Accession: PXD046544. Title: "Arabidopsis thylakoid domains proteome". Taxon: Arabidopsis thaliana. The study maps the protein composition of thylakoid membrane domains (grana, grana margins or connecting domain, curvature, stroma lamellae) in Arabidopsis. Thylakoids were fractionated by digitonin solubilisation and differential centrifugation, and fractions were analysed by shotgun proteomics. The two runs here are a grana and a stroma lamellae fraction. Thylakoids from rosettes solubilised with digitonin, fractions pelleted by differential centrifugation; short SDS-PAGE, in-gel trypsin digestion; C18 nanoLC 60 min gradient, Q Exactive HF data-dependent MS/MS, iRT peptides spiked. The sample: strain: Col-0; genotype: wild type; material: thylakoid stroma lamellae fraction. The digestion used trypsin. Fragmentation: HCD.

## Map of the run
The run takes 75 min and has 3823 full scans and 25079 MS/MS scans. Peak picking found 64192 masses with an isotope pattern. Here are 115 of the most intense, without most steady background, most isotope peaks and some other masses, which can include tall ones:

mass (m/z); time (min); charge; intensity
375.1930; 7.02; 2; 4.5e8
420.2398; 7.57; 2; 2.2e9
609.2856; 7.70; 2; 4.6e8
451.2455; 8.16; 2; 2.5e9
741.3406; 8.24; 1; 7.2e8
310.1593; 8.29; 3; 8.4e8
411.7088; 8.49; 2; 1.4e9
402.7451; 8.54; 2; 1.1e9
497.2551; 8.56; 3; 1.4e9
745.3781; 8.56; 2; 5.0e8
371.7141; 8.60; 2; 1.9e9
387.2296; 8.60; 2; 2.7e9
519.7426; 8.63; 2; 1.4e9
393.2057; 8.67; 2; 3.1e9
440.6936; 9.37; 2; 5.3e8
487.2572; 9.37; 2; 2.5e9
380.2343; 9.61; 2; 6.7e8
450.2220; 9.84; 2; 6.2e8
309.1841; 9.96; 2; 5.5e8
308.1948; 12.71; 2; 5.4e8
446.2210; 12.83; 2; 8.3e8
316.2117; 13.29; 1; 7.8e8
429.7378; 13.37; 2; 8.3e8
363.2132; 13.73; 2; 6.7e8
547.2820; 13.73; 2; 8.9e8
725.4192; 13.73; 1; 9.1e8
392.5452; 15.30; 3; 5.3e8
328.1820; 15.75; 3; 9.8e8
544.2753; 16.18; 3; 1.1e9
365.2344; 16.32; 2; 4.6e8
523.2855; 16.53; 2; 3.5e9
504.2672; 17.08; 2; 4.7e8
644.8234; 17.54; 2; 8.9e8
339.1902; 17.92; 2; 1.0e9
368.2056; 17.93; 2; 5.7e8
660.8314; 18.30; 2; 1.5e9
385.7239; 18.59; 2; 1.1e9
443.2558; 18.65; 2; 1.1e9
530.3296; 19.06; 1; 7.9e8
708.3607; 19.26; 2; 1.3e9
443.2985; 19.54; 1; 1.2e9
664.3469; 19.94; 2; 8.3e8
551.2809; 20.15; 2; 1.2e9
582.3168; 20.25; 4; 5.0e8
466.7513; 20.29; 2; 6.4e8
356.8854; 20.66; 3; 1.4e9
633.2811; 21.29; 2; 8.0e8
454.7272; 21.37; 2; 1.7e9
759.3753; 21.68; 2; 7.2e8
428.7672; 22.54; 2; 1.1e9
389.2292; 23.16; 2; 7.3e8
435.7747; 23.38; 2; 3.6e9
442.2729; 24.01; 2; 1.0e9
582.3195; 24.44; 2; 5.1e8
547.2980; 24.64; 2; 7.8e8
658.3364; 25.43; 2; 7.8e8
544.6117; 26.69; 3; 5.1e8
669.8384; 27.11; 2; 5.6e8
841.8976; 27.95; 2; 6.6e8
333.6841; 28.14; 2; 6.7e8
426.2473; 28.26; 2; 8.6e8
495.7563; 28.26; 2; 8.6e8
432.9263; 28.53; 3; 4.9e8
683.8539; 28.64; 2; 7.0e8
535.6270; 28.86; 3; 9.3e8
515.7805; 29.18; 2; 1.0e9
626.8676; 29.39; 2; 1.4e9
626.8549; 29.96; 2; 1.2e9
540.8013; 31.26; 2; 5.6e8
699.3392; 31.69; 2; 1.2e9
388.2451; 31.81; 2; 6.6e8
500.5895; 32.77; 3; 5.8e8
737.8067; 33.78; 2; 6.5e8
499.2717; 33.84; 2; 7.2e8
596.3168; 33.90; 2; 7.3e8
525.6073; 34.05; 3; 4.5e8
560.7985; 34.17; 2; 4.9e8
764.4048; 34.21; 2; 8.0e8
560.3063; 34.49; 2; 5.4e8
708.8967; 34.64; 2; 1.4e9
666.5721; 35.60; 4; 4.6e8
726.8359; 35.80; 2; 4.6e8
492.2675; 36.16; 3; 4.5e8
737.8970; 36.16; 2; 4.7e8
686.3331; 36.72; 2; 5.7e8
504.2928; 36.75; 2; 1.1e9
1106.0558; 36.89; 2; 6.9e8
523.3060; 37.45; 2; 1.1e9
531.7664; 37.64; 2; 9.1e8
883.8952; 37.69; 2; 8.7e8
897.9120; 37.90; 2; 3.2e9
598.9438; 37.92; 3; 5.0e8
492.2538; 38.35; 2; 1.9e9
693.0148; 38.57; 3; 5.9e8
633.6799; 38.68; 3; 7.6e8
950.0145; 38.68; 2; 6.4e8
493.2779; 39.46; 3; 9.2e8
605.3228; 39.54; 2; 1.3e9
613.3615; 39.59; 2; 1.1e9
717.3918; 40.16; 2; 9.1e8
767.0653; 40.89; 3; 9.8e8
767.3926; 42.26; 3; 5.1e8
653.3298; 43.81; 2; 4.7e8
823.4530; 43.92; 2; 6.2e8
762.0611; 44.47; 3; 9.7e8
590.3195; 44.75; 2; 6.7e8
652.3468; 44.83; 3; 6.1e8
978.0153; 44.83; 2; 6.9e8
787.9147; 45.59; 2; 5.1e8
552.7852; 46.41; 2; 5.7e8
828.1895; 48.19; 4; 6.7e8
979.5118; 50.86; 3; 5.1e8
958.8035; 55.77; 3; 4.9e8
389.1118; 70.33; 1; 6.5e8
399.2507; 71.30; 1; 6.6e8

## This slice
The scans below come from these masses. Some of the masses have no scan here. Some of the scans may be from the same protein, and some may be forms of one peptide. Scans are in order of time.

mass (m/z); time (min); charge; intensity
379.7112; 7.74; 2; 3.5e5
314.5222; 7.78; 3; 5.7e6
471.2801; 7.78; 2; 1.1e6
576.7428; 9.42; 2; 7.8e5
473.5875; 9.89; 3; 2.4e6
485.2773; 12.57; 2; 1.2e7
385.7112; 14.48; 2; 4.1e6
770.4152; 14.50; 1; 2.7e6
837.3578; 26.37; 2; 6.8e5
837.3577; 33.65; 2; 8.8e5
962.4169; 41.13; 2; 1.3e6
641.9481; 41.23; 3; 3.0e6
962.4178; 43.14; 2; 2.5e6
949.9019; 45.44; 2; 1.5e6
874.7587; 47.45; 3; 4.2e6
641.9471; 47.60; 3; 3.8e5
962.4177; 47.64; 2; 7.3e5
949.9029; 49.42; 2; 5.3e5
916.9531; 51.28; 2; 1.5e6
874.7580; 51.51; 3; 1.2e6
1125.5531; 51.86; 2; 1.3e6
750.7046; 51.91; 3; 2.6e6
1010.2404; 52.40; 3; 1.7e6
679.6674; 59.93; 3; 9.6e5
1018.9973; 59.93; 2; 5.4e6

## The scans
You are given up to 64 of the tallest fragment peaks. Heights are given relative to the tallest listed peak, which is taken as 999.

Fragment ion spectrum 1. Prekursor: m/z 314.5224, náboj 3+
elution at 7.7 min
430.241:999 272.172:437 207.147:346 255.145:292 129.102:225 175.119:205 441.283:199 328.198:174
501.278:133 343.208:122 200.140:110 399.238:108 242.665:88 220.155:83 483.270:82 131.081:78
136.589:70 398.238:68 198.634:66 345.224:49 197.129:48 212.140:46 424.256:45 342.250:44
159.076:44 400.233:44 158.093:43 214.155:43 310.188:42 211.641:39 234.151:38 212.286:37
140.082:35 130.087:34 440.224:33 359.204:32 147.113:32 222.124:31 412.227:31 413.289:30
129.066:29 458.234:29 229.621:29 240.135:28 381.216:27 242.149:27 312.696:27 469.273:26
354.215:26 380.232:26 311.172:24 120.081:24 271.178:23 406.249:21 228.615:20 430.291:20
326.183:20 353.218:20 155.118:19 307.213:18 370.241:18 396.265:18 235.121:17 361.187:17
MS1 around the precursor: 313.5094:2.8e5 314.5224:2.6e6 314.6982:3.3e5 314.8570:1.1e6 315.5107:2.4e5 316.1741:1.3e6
Fragment ions: 430.24 [y4], 272.17 [y2], 255.15 [y2-NH3], 175.12 [y1], 441.28 [b4], 328.20 [b3], 501.28 [y5], 343.21 [y3], 200.14 [b2], 483.27 [y5-H2O], 131.08 [internal AS-CO], 136.59 [y2 2+], 212.14 [b4-H2O 2+], 424.26 [b4-NH3], 159.08 [internal AS], 158.09 [y1-NH3], 214.16 [internal QI-CO], 310.19 [b3-H2O], 412.23 [y4-H2O], 413.29 [a4], 242.15 [internal QI], 311.17 [b3-NH3], 326.18 [y3-NH3]
Best hit: AKQIASAPR, probability 99%

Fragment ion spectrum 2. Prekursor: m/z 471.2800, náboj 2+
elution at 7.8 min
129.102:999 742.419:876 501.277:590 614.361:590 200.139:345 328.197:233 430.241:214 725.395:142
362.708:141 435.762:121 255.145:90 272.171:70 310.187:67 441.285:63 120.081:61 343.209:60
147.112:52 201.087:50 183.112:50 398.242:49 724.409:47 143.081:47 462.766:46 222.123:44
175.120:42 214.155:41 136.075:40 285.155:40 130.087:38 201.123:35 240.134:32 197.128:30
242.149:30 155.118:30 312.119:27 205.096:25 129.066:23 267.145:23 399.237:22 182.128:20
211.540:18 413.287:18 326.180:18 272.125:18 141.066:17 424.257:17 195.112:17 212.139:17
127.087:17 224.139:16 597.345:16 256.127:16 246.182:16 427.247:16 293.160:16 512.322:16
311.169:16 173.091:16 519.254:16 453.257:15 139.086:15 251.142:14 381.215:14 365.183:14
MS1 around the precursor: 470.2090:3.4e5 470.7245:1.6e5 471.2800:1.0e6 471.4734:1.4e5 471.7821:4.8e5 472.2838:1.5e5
Same neutral mass as scan 1, in a different charge state and at about the same time. Recurring here: scan 1's b2, b3, b4, y1, y2, y3, y4 and y5.
Fragment ions: 742.42 [y7], 501.28 [y5], 614.36 [y6], 200.14 [b2], 328.20 [b3], 430.24 [y4], 725.40 [y7-NH3], 362.71 [y7-H2O 2+], 435.76 [y8 2+], 255.15 [y2-NH3], 272.17 [y2], 310.19 [b3-H2O], 441.29 [b4], 343.21 [y3], 183.11 [b2-NH3], 724.41 [y7-H2O], 462.77 [p-NH3 2+], 175.12 [y1], 214.16 [internal QI-CO], 242.15 [internal QI], 182.13 [b2-H2O], 413.29 [a4], 326.18 [y3-NH3], 424.26 [b4-NH3], 212.14 [b4-H2O 2+], 256.13 [internal SAP], 427.25 [y8-NH3 2+], 512.32 [b5], 311.17 [b3-NH3], 251.14 [y5 2+]
Best hit: AKQIASAPR, probability 99%

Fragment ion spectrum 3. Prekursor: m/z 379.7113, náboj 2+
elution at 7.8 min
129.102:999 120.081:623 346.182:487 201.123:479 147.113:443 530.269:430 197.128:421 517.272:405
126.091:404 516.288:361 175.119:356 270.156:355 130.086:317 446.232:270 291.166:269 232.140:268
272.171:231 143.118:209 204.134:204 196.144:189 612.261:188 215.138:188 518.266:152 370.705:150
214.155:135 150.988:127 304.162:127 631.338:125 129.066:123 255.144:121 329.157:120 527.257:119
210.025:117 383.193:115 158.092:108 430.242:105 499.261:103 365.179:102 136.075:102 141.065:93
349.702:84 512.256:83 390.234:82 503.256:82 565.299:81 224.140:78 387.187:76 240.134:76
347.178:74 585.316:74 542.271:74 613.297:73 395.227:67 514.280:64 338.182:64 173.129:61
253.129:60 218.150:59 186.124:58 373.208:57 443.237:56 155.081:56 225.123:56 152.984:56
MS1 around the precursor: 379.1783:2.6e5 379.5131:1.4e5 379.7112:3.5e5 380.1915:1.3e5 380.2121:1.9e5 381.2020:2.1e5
Fragment ions: nothing assigned
Best hit: unassigned

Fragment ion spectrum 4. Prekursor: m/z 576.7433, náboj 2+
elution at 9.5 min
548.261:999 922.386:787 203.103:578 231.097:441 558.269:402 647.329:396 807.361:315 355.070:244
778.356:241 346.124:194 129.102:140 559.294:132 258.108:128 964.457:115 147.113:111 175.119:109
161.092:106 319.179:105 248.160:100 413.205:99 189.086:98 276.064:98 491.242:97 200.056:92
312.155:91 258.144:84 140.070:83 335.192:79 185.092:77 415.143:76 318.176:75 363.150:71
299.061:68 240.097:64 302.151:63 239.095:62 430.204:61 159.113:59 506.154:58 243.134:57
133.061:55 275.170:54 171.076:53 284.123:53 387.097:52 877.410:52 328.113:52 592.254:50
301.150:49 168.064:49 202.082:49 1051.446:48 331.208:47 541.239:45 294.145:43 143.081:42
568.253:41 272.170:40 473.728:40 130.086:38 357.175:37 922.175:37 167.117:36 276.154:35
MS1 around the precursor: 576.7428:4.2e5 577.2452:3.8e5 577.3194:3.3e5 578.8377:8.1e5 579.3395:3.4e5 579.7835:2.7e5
Fragment ions: 548.26 [y4], 922.39 [y7], 203.10 [a2], 231.10 [b2], 647.33 [y5], 807.36 [y6], 346.12 [b3], 175.12 [y1], 276.06 [internal DC(+57.02)], 491.24 [y3], 506.15 [b4], 328.11 [b3-H2O], 331.21 [y2]
Best hit: TEDC(+57.02)VGC(+57.02)K(+27.99)R, probability 90%

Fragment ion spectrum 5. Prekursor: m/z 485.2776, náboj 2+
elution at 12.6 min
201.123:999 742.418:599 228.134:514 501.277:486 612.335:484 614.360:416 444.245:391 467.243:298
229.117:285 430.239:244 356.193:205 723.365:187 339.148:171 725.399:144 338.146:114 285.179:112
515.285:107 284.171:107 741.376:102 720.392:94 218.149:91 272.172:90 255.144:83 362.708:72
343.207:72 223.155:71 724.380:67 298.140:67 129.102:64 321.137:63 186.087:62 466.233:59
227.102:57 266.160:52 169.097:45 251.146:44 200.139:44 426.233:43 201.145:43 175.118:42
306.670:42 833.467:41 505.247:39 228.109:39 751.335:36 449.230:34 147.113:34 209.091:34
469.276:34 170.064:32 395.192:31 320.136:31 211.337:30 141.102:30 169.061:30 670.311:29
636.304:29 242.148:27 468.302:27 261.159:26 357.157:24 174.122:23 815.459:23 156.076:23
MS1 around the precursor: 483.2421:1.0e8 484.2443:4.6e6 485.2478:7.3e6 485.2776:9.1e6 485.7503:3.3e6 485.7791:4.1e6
Compared with scan 2, this peptide measures about 28.00 Da heavier. Recurring here: scan 2's y1, y2, y3, y4, y5, y6 and y7. Moved by the same mass: scan 2's b2 to 228.13, b3 to 356.19, b4 to 469.28.
Fragment ions: 742.42 [y7], 228.13 [b2], 501.28 [y5], 614.36 [y6], 430.24 [y4], 356.19 [b3], 725.40 [y7-NH3], 272.17 [y2], 255.14 [y2-NH3], 362.71 [y7-H2O 2+], 343.21 [y3], 200.14 [a2], 175.12 [y1], 469.28 [b4]
Best hit: AK(+27.99)QIASAPR, probability 70%; or (+27.99)-AKQIASAPR, probability 20%

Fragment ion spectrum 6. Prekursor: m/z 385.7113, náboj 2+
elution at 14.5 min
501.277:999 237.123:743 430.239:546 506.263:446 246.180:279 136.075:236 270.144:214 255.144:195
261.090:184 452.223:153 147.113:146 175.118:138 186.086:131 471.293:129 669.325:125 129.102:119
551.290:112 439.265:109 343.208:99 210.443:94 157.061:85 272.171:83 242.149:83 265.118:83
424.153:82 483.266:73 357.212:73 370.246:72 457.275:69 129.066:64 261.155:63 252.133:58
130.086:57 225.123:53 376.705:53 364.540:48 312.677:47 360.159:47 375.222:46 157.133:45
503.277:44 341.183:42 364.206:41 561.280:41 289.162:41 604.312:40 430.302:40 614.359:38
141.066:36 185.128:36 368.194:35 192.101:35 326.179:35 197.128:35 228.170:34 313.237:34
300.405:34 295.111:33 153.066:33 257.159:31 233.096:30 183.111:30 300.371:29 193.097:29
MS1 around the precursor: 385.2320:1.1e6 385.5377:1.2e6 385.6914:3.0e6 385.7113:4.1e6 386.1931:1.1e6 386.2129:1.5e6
Against scan 1, this peptide measures about 171.14 Da lighter. The peaks in common include scan 1's y1, y2, y3, y4 and y5. Shifted by that mass: scan 1's b3 to 157.06 (b1 here), b4 to 270.14 (b2 here).
Fragment ions: 501.28 [y5], 430.24 [y4], 270.14 [b2], 255.14 [y2-NH3], 175.12 [y1], 343.21 [y3], 157.06 [b1], 272.17 [y2], 242.15 [a2], 483.27 [y5-H2O], 129.07 [a1], 252.13 [b2-H2O], 376.71 [p-H2O 2+], 341.18 [b3], 614.36 [y6], 326.18 [y3-NH3]
Best hit: (+27.99)-QIASAPR, probability 90%

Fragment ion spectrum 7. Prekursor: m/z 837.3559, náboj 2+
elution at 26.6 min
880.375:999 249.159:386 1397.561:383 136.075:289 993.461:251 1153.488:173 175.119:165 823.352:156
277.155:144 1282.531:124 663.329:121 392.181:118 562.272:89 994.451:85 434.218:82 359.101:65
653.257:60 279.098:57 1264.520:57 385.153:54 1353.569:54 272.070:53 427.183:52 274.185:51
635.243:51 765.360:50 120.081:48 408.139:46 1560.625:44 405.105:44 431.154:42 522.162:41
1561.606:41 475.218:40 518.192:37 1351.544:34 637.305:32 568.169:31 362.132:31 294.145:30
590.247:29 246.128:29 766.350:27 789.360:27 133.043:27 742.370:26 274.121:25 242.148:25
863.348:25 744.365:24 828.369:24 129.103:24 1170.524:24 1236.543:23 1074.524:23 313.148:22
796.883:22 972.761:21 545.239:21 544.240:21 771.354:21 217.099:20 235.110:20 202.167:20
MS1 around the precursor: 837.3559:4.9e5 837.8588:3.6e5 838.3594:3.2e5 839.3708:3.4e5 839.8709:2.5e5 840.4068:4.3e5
Fragment ions: 880.38 [y7], 249.16 [a2], 1397.56 [y11], 136.08 [Y immonium], 993.46 [y8], 1153.49 [y9], 175.12 [y1], 823.35 [y6], 277.16 [b2], 1282.53 [y10], 663.33 [y5], 392.18 [b3], 562.27 [y4], 434.22 [y3], 279.10 [internal YD], 1264.52 [y10-H2O], 274.19 [y2], 408.14 [internal YDT(+27.99)], 1560.63 [y12], 405.11 [internal DT(+27.99)C(+57.02)], 518.19 [internal DT(+27.99)C(+57.02)I], 568.17 [internal YDT(+27.99)C(+57.02)], 246.13 [internal C(+57.02)I-CO], 133.04 [C(cam) immonium], 274.12 [internal C(+57.02)I], 863.35 [y7-NH3]
Best hit: IYDT(+27.99)C(+57.02)IGC(+57.02)TQC(+57.02)VR, probability 90%

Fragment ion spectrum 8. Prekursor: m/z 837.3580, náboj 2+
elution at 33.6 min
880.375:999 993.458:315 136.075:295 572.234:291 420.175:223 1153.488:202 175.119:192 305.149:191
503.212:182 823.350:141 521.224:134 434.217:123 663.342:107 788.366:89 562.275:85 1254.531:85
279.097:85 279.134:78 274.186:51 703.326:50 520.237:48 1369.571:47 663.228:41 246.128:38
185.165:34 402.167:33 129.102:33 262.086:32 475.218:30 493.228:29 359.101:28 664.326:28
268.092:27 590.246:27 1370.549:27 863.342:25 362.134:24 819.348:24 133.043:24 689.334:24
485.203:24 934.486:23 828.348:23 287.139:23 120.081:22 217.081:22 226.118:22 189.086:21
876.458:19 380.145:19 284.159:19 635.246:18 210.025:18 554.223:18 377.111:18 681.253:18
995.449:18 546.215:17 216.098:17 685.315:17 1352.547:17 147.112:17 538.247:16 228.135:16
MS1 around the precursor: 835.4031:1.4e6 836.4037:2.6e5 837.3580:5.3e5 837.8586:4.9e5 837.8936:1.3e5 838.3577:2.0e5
The same precursor as scan 7, but 7 min later. A modification may sit on another residue here, which would move the fragments between the two sites. The peaks in common include scan 7's y1, y2, y3, y4, y6, y7, y8 and y9.
Fragment ions: 880.38 [y7], 993.46 [y8], 136.08 [Y immonium], 420.18 [b3], 1153.49 [y9], 175.12 [y1], 305.15 [b2], 503.21 [b4-H2O], 823.35 [y6], 521.22 [b4], 434.22 [y3], 562.28 [y4], 1254.53 [y10], 279.10 [internal YD], 274.19 [y2], 1369.57 [y11], 402.17 [b3-H2O], 262.09 [internal TC(+57.02)], 493.23 [a4], 359.10 [internal DTC(+57.02)-H2O], 863.34 [y7-NH3], 362.13 [internal YDT-H2O], 133.04 [C(cam) immonium], 828.35 [p-H2O 2+], 287.14 [b2-H2O], 217.08 [internal DT], 189.09 [internal DT-CO], 380.15 [internal YDT], 377.11 [internal DTC(+57.02)], 681.25 [b5], 1352.55 [y11-NH3]
Best hit: (+27.99)-IYDTC(+57.02)IGC(+57.02)TQC(+57.02)VR, probability 75%

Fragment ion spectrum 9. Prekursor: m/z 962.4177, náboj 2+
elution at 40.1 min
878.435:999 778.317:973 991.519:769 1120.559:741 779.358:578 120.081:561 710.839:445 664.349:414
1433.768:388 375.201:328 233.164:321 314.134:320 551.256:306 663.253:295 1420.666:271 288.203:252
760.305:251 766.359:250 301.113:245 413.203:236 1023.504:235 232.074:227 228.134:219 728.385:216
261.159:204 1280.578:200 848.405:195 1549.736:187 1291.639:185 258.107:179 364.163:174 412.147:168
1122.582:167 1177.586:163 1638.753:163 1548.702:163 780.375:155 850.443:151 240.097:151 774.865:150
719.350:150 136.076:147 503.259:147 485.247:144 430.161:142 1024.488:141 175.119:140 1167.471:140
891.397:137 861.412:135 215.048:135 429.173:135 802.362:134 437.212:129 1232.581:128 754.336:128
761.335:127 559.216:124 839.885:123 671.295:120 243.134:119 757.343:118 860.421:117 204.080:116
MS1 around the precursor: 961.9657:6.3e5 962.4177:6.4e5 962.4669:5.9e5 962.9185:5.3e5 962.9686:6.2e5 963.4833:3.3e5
Fragment ions: 778.32 [y6], 663.25 [y5-H2O], 760.31 [y6-H2O], 232.07 [b2], 1280.58 [y10], 364.16 [y3], 1167.47 [y9], 891.40 [y7], 757.34 [b7], 204.08 [a2]
Best hit: AC(+57.02)PTDVLEM(+15.99)IPW(+15.99)DGC(+57.02)K, probability 35%; or AC(+57.02)PTDVLEM(+15.99)IP(+15.99)WDGC(+57.02)K, probability 5%

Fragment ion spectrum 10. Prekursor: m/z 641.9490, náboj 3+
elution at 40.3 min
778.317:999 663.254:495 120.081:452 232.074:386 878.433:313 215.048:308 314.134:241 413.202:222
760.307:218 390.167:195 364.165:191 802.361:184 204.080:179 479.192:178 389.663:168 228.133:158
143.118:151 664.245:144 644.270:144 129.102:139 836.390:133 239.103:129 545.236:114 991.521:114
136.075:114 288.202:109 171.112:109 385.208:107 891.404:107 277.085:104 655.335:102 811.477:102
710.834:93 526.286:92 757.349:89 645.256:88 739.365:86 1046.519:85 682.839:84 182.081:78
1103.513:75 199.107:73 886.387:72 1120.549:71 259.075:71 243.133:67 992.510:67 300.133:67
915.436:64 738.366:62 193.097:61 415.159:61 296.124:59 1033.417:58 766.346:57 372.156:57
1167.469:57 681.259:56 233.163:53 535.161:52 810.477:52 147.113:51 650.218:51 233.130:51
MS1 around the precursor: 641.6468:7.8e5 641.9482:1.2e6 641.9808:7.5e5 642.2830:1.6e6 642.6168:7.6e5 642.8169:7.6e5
Fragment ions: 778.32 [y6], 663.25 [y5-H2O], 232.07 [b2], 314.13 [internal PTD], 413.20 [internal PTDV], 760.31 [y6-H2O], 390.17 [internal LEM(+15.99)], 364.17 [y3], 204.08 [a2], 479.19 [y4], 389.66 [y6 2+], 664.25 [y5-NH3], 644.27 [b6], 129.10 [y1-H2O], 171.11 [internal PT-CO], 891.40 [y7], 277.09 [internal EM(+15.99)], 526.29 [internal PTDVL], 757.35 [b7], 199.11 [internal PT], 886.39 [b8], 259.08 [internal EM(+15.99)-H2O], 243.13 [internal LE], 300.13 [internal PW(+15.99)], 415.16 [internal PW(+15.99)D], 296.12 [internal PTD-H2O], 1033.42 [b9], 372.16 [internal LEM(+15.99)-H2O], 1167.47 [y9], 681.26 [y5], 535.16 [internal W(+15.99)DGC(+57.02)], 147.11 [y1]
Best hit: AC(+57.02)PTDVLEM(+15.99)IPW(+15.99)DGC(+57.02)K, probability 85%

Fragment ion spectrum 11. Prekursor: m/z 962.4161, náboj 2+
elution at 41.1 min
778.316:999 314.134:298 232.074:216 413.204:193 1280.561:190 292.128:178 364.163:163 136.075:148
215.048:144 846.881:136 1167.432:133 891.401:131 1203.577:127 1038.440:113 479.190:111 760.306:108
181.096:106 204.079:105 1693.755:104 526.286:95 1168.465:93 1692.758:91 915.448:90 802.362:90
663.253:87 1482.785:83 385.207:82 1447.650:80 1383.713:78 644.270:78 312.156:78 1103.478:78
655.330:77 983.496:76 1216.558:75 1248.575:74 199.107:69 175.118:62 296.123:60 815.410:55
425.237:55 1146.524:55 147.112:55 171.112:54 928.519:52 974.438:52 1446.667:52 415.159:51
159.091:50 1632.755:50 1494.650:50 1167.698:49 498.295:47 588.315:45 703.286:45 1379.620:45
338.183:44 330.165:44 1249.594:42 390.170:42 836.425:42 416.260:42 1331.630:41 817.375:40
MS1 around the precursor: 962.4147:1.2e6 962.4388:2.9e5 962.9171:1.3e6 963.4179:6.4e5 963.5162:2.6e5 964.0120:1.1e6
The same neutral mass as scan 10, in a different charge state. Recurring here: that scan's b2, b6, y1, y3, y4, y6 and y7.
Fragment ions: 778.32 [y6], 314.13 [internal PTD], 232.07 [b2], 413.20 [internal PTDV], 1280.56 [y10], 364.16 [y3], 846.88 [y14 2+], 891.40 [y7], 1038.44 [y8], 479.19 [y4], 760.31 [y6-H2O], 181.10 [internal PT-H2O], 204.08 [a2], 1693.76 [y14 M+1], 526.29 [internal PTDVL], 1692.76 [y14], 663.25 [y5-H2O], 644.27 [b6], 1103.48 [y9-CH4SO], 655.33 [internal PTDVLE], 1216.56 [y10-CH4SO], 199.11 [internal PT], 296.12 [internal PTD-H2O], 147.11 [y1], 171.11 [internal PT-CO], 974.44 [y8-CH4SO], 415.16 [internal PW(+15.99)D], 159.09 [W immonium], 1494.65 [y12], 1379.62 [y11], 390.17 [internal LEM(+15.99)]
Best hit: AC(+57.02)PTDVLEM(+15.99)IPW(+15.99)DGC(+57.02)K, probability 65%; or AC(+57.02)PTDVLEM(+15.99)IP(+15.99)WDGC(+57.02)K, probability 10%

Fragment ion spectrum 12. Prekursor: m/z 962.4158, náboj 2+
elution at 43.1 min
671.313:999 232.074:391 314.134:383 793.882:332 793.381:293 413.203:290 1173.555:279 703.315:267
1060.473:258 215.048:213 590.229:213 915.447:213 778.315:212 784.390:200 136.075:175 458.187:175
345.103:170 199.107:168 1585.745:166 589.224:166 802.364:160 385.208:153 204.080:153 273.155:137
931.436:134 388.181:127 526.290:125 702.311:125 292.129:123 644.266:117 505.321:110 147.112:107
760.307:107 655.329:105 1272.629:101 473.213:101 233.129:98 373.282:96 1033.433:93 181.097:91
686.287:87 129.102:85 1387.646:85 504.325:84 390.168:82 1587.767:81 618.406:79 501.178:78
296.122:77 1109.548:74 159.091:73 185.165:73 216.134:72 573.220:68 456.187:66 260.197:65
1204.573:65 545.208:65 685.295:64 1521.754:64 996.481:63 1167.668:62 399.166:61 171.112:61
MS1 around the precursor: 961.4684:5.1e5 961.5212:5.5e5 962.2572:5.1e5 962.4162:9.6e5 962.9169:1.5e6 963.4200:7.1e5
Fragment ions: 232.07 [b2], 778.32 [y6], 204.08 [a2], 644.27 [b6], 147.11 [y1], 760.31 [y6-H2O], 1033.43 [b9], 129.10 [y1-H2O], 159.09 [W immonium], 545.21 [b5]
Best hit: AC(+57.02)PTDVLEM(+15.99)IPW(+15.99)DGC(+57.02)K, probability 30%; or AC(+57.02)PTDVLEM(+15.99)IP(+15.99)WDGC(+57.02)K, probability 5%

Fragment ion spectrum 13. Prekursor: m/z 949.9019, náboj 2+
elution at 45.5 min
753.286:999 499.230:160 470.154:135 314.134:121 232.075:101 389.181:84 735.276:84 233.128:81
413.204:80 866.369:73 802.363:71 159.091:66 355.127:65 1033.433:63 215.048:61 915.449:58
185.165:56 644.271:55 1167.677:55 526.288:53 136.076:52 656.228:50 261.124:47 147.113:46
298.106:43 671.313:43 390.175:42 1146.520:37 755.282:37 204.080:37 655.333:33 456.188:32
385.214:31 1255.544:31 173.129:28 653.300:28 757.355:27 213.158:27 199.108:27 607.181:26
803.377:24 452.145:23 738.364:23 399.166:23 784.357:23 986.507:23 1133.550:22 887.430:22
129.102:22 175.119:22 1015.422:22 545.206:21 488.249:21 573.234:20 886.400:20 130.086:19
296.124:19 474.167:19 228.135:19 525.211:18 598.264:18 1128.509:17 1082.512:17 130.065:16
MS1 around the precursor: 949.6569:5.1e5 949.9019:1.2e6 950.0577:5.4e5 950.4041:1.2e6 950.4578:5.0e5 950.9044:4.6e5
Relative to scan 10, this peptide measures about 25.04 Da lighter. Shared peaks include that scan's b2, b6, b7, b8, b9 and y1. Shifted by that mass: scan 10's y5 to 656.23, y6 to 753.29, y7 to 866.37.
Fragment ions: 753.29 [y6], 470.15 [y4], 314.13 [internal PTD], 232.08 [b2], 735.28 [y6-H2O], 413.20 [internal PTDV], 866.37 [y7], 159.09 [W immonium], 355.13 [y3], 1033.43 [b9], 185.17 [internal VL-CO], 644.27 [b6], 526.29 [internal PTDVL], 656.23 [y5], 147.11 [y1], 298.11 [y2], 1146.52 [b10], 204.08 [a2], 655.33 [internal PTDVLE], 456.19 [internal PWDG], 1255.54 [y10], 757.36 [b7], 213.16 [internal VL], 199.11 [internal PT], 607.18 [internal PWDGC(+47.98)], 452.15 [y4-H2O], 399.17 [internal PWD], 129.10 [y1-H2O], 1015.42 [b9-H2O], 545.21 [b5], 886.40 [b8], 130.09 [y1-NH3], 296.12 [internal PTD-H2O], 474.17 [internal C(+57.02)PTD], 1128.51 [b10-H2O], 1082.51 [b10-CH4SO]
Best hit: AC(+57.02)PTDVLEM(+15.99)IPWDGC(+47.98)K, probability 90%

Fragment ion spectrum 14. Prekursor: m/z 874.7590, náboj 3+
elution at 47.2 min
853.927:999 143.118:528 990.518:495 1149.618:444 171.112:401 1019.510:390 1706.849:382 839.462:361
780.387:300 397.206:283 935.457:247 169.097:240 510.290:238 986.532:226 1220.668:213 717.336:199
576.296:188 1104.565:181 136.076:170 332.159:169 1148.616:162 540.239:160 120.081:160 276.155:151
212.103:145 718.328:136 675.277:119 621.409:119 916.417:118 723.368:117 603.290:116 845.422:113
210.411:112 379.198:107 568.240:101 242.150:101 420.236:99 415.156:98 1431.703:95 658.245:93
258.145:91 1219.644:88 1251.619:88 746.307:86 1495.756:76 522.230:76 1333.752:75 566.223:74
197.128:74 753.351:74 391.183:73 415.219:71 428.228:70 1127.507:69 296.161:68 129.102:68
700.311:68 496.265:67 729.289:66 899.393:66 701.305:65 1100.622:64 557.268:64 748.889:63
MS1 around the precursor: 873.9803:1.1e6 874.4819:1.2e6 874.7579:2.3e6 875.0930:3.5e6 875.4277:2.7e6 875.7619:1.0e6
Fragment ions: 853.93 [y16 2+], 143.12 [a2], 990.52 [y9], 171.11 [b2], 1019.51 [y19 2+], 1706.85 [y16], 780.39 [y7], 935.46 [y17 2+], 169.10 [internal PA], 576.30 [y5], 1104.57 [y10], 136.08 [Y immonium], 332.16 [internal PAY], 120.08 [F immonium], 276.16 [y2], 212.10 [internal NP], 916.42 [b10], 723.37 [y6], 603.29 [internal PFFNP], 845.42 [y16-NH3 2+], 568.24 [b7-NH3], 242.15 [b3], 258.15 [y2-H2O], 1251.62 [y11], 1495.76 [y13], 753.35 [b9], 391.18 [y3], 1127.51 [b13], 129.10 [y1-H2O], 899.39 [b10-NH3]
Best hit: GLAGS(+27.99)GNPAYPGGPFFNPLGFGKDEK, probability 80%

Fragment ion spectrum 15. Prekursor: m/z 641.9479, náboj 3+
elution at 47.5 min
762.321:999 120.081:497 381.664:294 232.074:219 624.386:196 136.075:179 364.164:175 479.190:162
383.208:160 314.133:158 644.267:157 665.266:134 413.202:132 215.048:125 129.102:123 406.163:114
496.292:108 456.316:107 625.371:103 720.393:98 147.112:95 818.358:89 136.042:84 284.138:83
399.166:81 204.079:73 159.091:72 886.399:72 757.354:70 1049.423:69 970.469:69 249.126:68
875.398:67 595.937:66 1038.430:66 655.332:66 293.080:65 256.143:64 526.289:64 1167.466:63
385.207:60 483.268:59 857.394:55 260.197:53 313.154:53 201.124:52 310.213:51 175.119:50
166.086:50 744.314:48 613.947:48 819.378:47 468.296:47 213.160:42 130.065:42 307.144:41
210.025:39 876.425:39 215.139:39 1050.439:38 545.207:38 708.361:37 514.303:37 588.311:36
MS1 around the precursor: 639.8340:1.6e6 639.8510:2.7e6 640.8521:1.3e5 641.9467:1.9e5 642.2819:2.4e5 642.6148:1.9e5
Same precursor as scan 10, but 7 min later. A modification may sit on another residue here, which would move the fragments between the two sites. Shared peaks include scan 10's b2, b6, b7, b8, y1, y3, y4 and y9.
Fragment ions: 762.32 [y6], 381.66 [y6 2+], 232.07 [b2], 364.16 [y3], 479.19 [y4], 314.13 [internal PTD], 644.27 [b6], 665.27 [y5], 413.20 [internal PTDV], 129.10 [y1-H2O], 406.16 [internal LEM(+31.99)], 147.11 [y1], 284.14 [internal PW], 399.17 [internal PWD], 204.08 [a2], 159.09 [W immonium], 886.40 [b8], 757.35 [b7], 1049.42 [b9], 875.40 [y7], 1038.43 [y8], 655.33 [internal PTDVLE], 293.08 [internal EM(+31.99)], 256.14 [internal PW-CO], 526.29 [internal PTDVL], 1167.47 [y9], 857.39 [y7-H2O], 744.31 [y6-H2O], 213.16 [internal VL], 307.14 [y2], 545.21 [b5]
Best hit: AC(+57.02)PTDVLEM(+31.99)IPWDGC(+57.02)K, probability 90%

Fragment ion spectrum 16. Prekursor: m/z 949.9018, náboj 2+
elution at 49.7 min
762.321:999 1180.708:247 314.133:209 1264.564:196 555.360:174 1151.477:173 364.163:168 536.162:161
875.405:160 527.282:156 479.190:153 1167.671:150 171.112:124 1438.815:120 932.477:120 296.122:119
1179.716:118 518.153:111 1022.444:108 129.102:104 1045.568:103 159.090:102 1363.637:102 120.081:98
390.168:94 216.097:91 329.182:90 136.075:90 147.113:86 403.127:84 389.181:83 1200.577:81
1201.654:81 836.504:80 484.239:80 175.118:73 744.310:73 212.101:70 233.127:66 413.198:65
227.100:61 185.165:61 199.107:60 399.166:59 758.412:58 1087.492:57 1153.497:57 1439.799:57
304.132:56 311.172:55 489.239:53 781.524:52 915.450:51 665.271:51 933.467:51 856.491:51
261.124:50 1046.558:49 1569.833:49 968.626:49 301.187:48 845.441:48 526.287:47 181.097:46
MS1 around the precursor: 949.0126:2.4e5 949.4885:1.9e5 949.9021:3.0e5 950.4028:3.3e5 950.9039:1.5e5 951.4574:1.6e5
Compared with scan 10, this peptide measures about 25.04 Da lighter. Shared peaks include that scan's y1, y3 and y4.
Fragment ions: 762.32 [y6], 314.13 [internal PTD], 1264.56 [y10], 1151.48 [y9], 364.16 [y3], 536.16 [b5], 875.41 [y7], 479.19 [y4], 296.12 [internal PTD-H2O], 518.15 [b5-H2O], 1022.44 [y8], 129.10 [y1-H2O], 159.09 [W immonium], 1363.64 [y11], 390.17 [internal LEM(+15.99)], 147.11 [y1], 403.13 [b4-H2O], 744.31 [y6-H2O], 413.20 [internal PTDV], 399.17 [internal PWD], 489.24 [internal VLEM(+15.99)], 665.27 [y5], 526.29 [internal PTDVL]
Best hit: AC(+47.98)PTDVLEM(+15.99)IPWDGC(+57.02)K, probability 85%

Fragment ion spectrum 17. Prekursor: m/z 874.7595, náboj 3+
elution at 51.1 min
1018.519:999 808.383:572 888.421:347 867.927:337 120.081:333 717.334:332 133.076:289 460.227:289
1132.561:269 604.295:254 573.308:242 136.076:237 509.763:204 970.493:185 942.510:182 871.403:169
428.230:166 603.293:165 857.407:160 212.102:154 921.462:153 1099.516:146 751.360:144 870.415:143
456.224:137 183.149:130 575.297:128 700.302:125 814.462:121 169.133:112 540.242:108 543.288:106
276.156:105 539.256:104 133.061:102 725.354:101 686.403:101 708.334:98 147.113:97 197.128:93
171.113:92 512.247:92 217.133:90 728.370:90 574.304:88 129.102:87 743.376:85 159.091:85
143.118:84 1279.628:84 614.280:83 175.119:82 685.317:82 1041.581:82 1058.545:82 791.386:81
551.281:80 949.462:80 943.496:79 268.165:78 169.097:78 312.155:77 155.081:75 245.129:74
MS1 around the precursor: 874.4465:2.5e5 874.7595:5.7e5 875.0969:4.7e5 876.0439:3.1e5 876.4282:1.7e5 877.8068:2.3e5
Fragment ions: 1018.52 [y9], 808.38 [y7], 888.42 [b10], 867.93 [y16 2+], 120.08 [F immonium], 1132.56 [y10], 604.30 [y5], 136.08 [Y immonium], 509.76 [y9 2+], 603.29 [internal PFFNP], 212.10 [internal NP], 921.46 [y8], 1099.52 [b13], 751.36 [y6], 870.42 [b10-H2O], 456.22 [internal PGGPF], 540.24 [b7-NH3], 276.16 [y2], 539.26 [b7-H2O], 725.35 [b9], 708.33 [b9-NH3], 147.11 [y1], 171.11 [b2], 217.13 [internal PF-CO], 129.10 [y1-H2O], 143.12 [a2], 1279.63 [y11], 949.46 [y17 2+], 268.17 [internal PLG], 169.10 [internal PA], 155.08 [internal PG], 245.13 [internal PF]
Best hit: GLAGSGNPAYPGGPFFNPLGFGK(+27.99)DEK, probability 90%

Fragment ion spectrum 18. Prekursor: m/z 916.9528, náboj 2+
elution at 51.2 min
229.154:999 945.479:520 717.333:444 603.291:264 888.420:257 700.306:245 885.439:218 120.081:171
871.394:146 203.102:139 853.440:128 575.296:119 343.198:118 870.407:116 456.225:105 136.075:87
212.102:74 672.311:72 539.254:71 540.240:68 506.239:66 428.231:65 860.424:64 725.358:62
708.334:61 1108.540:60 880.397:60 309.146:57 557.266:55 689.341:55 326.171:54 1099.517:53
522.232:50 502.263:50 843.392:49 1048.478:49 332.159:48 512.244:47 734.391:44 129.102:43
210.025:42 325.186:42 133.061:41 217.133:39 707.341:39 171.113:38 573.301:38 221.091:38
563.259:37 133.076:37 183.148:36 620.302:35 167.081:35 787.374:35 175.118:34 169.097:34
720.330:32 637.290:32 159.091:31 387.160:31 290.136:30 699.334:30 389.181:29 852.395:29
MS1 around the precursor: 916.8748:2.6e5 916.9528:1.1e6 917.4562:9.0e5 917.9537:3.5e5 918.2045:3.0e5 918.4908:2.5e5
Relative to scan 17, the neutral mass is about 789.37 Da lighter. Recurring here: scan 17's b2, b9, b10 and b13. Shifted by that mass: scan 17's y9 to 229.15 (y2 here), y10 to 343.20 (y3 here).
Fragment ions: 229.15 [y2], 945.48 [y9], 603.29 [internal PFFNP], 888.42 [b10], 120.08 [F immonium], 871.39 [b10-NH3], 343.20 [y3], 870.41 [b10-H2O], 456.23 [internal PGGPF], 136.08 [Y immonium], 212.10 [internal NP], 539.25 [b7-H2O], 540.24 [b7-NH3], 506.24 [internal PFFN], 860.42 [a10], 725.36 [b9], 708.33 [b9-NH3], 1108.54 [y10], 557.27 [b7], 326.17 [y3-NH3], 1099.52 [b13], 332.16 [internal PAY], 734.39 [y6], 325.19 [y3-H2O], 707.34 [b9-H2O], 171.11 [b2], 620.30 [y5-NH3], 169.10 [internal PA], 637.29 [b8-NH3], 389.18 [internal AYPG]
Best hit: GLAGSGNPAYPGGPFFNPL, probability 90%

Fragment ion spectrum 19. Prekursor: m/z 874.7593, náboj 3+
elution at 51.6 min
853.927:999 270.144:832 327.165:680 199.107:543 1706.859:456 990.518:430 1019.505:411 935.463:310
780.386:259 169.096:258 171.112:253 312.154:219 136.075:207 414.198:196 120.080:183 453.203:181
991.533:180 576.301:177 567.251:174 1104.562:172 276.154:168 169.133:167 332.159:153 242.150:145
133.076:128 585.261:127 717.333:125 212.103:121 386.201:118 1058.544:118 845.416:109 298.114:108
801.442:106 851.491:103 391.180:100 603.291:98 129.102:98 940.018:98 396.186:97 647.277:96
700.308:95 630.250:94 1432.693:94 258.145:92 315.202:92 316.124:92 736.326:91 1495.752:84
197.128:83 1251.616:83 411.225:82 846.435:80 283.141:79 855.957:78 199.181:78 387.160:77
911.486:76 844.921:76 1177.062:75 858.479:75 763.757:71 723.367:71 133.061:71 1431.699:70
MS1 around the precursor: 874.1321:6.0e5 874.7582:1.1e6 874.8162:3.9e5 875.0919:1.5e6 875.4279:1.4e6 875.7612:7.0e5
Fragment ions: 853.93 [y16 2+], 270.14 [b3], 327.17 [b4], 199.11 [b2], 1706.86 [y16], 990.52 [y9], 1019.51 [y19 2+], 935.46 [y17 2+], 780.39 [y7], 169.10 [internal PA], 171.11 [a2], 136.08 [Y immonium], 414.20 [b5], 120.08 [F immonium], 453.20 [b6-H2O], 576.30 [y5], 567.25 [b7-H2O], 1104.56 [y10], 276.15 [y2], 332.16 [internal PAY], 242.15 [a3], 585.26 [b7], 212.10 [internal NP], 386.20 [a5], 845.42 [y16-NH3 2+], 391.18 [y3], 603.29 [internal PFFNP], 129.10 [y1-H2O], 396.19 [b5-H2O], 258.15 [y2-H2O], 316.12 [internal GSGN], 736.33 [b9-NH3], 1495.75 [y13], 283.14 [internal NPA], 844.92 [y16-H2O 2+], 1177.06 [y23 2+], 723.37 [y6]
Best hit: (+27.99)-GLAGSGNPAYPGGPFFNPLGFGKDEK, probability 90%

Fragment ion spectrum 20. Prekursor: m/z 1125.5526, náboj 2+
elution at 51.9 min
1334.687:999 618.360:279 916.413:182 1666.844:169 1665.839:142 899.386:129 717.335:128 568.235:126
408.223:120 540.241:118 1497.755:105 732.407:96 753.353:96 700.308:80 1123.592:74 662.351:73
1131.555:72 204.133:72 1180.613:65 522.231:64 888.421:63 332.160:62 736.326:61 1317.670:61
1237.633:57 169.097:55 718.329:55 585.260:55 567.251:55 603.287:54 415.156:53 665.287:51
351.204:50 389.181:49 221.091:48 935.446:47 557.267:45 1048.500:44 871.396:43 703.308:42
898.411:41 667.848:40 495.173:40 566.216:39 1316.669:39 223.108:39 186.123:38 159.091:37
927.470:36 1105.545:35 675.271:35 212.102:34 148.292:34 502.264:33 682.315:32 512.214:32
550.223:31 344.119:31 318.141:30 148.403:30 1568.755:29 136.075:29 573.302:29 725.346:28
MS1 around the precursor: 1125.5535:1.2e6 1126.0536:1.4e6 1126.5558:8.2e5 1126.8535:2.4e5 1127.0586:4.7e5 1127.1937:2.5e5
Against scan 19, the neutral mass is about 372.17 Da lighter. Recurring here: scan 19's b7. Moved by the same mass: scan 19's y5 to 204.13 (y2 here), y6 to 351.20 (y3 here), y7 to 408.22 (y4 here), y9 to 618.36 (y6 here), y10 to 732.41 (y7 here).
Fragment ions: 1334.69 [y13], 618.36 [y6], 916.41 [b10], 1666.84 [y16 M+1], 1665.84 [y16], 899.39 [b10-NH3], 568.24 [b7-NH3], 408.22 [y4], 1497.76 [y14], 732.41 [y7], 753.35 [b9], 1123.59 [y10], 204.13 [y2], 1180.61 [y11], 888.42 [a10], 332.16 [internal PAY], 736.33 [b9-NH3], 1317.67 [y13-NH3], 1237.63 [y12], 169.10 [internal PA], 585.26 [b7], 567.25 [b7-H2O], 603.29 [internal PFFNP], 665.29 [b8-NH3], 351.20 [y3], 389.18 [internal AYPG], 557.27 [a7], 898.41 [b10-H2O], 667.85 [y13 2+], 186.12 [y2-H2O], 212.10 [internal NP], 682.32 [b8], 344.12 [internal GS(+27.99)GN], 136.08 [Y immonium]
Best hit: GLAGS(+27.99)GNPAYPGGPFFNPLGFGK, probability 70%; or (+27.99)-GLAGSGNPAYPGGPFFNPLGFGK, probability 10%

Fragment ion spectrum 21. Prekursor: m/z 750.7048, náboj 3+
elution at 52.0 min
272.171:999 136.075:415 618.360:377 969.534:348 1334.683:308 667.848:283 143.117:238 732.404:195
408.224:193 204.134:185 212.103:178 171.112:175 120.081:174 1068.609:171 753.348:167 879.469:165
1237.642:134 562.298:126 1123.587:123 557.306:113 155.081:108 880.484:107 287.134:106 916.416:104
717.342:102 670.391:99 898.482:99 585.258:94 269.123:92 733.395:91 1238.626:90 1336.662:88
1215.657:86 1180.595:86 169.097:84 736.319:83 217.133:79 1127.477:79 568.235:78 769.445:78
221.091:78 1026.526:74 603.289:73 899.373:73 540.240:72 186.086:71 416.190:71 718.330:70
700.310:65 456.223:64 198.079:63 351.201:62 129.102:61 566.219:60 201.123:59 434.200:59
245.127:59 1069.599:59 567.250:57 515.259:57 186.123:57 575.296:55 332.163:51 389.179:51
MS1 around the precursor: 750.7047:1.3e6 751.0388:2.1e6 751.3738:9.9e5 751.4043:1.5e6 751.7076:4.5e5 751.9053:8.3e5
Compared with scan 19, the neutral mass is about 372.16 Da lighter. Recurring here: scan 19's b7. Moved by the same mass: scan 19's y5 to 204.13 (y2 here), y6 to 351.20 (y3 here), y7 to 408.22 (y4 here), y9 to 618.36 (y6 here), y10 to 732.40 (y7 here).
Fragment ions: 136.08 [Y immonium], 618.36 [y6], 1334.68 [y13], 667.85 [y13 2+], 143.12 [a2], 732.40 [y7], 408.22 [y4], 204.13 [y2], 212.10 [internal NP], 171.11 [b2], 120.08 [F immonium], 753.35 [b9], 879.47 [y8], 1237.64 [y12], 562.30 [y10 2+], 1123.59 [y10], 155.08 [internal PG], 916.42 [b10], 585.26 [b7], 269.12 [internal GNP], 1180.60 [y11], 169.10 [internal PA], 736.32 [b9-NH3], 217.13 [internal PF-CO], 568.24 [b7-NH3], 1026.53 [y9], 603.29 [internal PFFNP], 899.37 [b10-NH3], 456.22 [internal PGGPF], 351.20 [y3], 129.10 [y1-H2O], 245.13 [internal PF], 567.25 [b7-H2O], 186.12 [y2-H2O], 389.18 [internal AYPG]
Best hit: GLAGS(+27.99)GNPAYPGGPFFNPLGFGK, probability 80%

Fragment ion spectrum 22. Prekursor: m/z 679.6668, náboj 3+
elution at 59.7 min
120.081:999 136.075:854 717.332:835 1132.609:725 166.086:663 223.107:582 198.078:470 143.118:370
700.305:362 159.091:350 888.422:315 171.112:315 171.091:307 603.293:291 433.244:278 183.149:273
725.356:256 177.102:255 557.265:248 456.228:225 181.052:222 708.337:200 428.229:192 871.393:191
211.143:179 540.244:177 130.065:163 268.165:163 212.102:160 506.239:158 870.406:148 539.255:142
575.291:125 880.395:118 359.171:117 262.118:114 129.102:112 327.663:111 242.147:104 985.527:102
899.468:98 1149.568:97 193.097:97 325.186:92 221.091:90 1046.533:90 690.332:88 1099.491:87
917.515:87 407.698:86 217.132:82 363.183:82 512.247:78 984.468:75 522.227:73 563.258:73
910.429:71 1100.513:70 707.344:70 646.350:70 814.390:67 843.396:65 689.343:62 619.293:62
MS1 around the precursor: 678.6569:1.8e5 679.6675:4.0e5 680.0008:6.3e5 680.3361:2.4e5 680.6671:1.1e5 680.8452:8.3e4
Against scan 18, this peptide measures about 204.09 Da heavier. Recurring here: scan 18's b2, b7, b9 and b10. Shifted by that mass: that scan's y2 to 433.24 (y4 here), y9 to 1149.57 (y11 here).
Fragment ions: 120.08 [F immonium], 136.08 [Y immonium], 166.09 [y1], 223.11 [y2], 143.12 [a2], 888.42 [b10], 171.11 [b2], 603.29 [internal PFFNP], 433.24 [y4], 183.15 [internal PL-CO], 725.36 [b9], 557.27 [b7], 871.39 [b10-NH3], 211.14 [internal PL], 540.24 [b7-NH3], 268.17 [internal PLG], 212.10 [internal NP], 506.24 [internal PFFN], 870.41 [b10-H2O], 539.26 [b7-H2O], 359.17 [internal FNP], 262.12 [internal FN], 242.15 [b3], 1149.57 [y11], 325.19 [internal NPL], 707.34 [b9-H2O]
Best hit: GLAGSGNPAYPGGPFFNPLGF, probability 90%

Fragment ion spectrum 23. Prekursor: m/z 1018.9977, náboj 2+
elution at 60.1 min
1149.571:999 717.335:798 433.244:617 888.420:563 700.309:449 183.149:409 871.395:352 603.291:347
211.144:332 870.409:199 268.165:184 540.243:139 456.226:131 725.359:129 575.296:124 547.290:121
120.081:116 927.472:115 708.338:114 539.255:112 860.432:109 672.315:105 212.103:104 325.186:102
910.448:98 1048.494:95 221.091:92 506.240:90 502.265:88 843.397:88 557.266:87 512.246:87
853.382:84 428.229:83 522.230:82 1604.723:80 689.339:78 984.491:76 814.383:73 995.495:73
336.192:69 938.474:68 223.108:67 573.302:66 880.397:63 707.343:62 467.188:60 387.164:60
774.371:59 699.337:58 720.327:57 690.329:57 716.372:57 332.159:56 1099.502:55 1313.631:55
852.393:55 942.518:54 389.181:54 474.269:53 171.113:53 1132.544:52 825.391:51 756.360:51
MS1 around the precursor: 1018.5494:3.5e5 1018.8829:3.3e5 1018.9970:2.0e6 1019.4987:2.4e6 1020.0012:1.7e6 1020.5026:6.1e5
Same neutral mass as scan 22, in a different charge state and at about the same time. Recurring here: scan 22's b2, b7, b9, b10, y2, y4 and y11.
Fragment ions: 1149.57 [y11], 433.24 [y4], 888.42 [b10], 183.15 [internal PL-CO], 871.40 [b10-NH3], 603.29 [internal PFFNP], 211.14 [internal PL], 870.41 [b10-H2O], 268.17 [internal PLG], 540.24 [b7-NH3], 456.23 [internal PGGPF], 725.36 [b9], 547.29 [y5], 120.08 [F immonium], 708.34 [b9-NH3], 539.26 [b7-H2O], 212.10 [internal NP], 325.19 [internal NPL], 506.24 [internal PFFN], 557.27 [b7], 995.50 [y9], 336.19 [y3], 938.47 [y8], 223.11 [y2], 707.34 [b9-H2O], 716.37 [internal PFFNPL], 332.16 [internal PAY], 389.18 [internal AYPG], 171.11 [b2], 1132.54 [y11-NH3]
Best hit: GLAGSGNPAYPGGPFFNPLGF, probability 99%

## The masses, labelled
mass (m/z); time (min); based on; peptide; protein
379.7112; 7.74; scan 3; unknown; -
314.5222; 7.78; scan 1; AKQIASAPR; psaC
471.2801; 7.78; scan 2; AKQIASAPR; psaC
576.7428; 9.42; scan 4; TEDC(+57.02)VGC(+57.02)K(+27.99)R; psaC
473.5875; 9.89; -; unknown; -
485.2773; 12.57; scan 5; AK(+27.99)QIASAPR (site uncertain); psaC
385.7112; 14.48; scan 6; (+27.99)-QIASAPR; psaC
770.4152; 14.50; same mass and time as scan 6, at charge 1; (+27.99)-QIASAPR; psaC
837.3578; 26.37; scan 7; IYDT(+27.99)C(+57.02)IGC(+57.02)TQC(+57.02)VR; psaC
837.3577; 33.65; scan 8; (+27.99)-IYDTC(+57.02)IGC(+57.02)TQC(+57.02)VR (uncertain); psaC, if the peptide is right
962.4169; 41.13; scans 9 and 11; AC(+57.02)PTDVLEM(+15.99)IPW(+15.99)DGC(+57.02)K (uncertain); psaC, if the peptide is right
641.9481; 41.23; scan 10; AC(+57.02)PTDVLEM(+15.99)IPW(+15.99)DGC(+57.02)K; psaC
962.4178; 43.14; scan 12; AC(+57.02)PTDVLEM(+15.99)IPW(+15.99)DGC(+57.02)K (only a guess); psaC, if the peptide is right
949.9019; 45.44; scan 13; AC(+57.02)PTDVLEM(+15.99)IPWDGC(+47.98)K; psaC
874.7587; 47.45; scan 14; GLAGS(+27.99)GNPAYPGGPFFNPLGFGKDEK (uncertain); LHCA3, if the peptide is right
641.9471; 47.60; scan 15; AC(+57.02)PTDVLEM(+31.99)IPWDGC(+57.02)K; psaC
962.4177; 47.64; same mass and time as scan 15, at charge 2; AC(+57.02)PTDVLEM(+31.99)IPWDGC(+57.02)K; psaC
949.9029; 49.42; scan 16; AC(+47.98)PTDVLEM(+15.99)IPWDGC(+57.02)K; psaC
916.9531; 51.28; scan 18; GLAGSGNPAYPGGPFFNPL; LHCA3
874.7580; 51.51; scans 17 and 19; GLAGSGNPAYPGGPFFNPLGFGK(+27.99)DEK; LHCA3
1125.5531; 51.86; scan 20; GLAGS(+27.99)GNPAYPGGPFFNPLGFGK (uncertain); LHCA3, if the peptide is right
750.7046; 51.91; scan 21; GLAGS(+27.99)GNPAYPGGPFFNPLGFGK (uncertain); LHCA3, if the peptide is right
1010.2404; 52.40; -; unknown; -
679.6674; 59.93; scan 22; GLAGSGNPAYPGGPFFNPLGF; LHCA3
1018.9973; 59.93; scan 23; GLAGSGNPAYPGGPFFNPLGF; LHCA3

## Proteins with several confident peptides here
- Scans 1, 2, 4, 5, 6, 7, 10, 13, 15 and 16: 5 peptides of Photosystem I iron-sulfur center (psaC, P62090). These scans cover residues 7-53 of its 81 residues. Scans 8, 9, 11 and 12 may belong here too.
- Scans 17, 18, 19, 22 and 23: 3 peptides of Photosystem I chlorophyll a/b-binding protein 3-1, chloroplastic (LHCA3, Q9SY97). These scans cover residues 191-216 of its 273 residues. Scans 14, 20 and 21 may belong here too.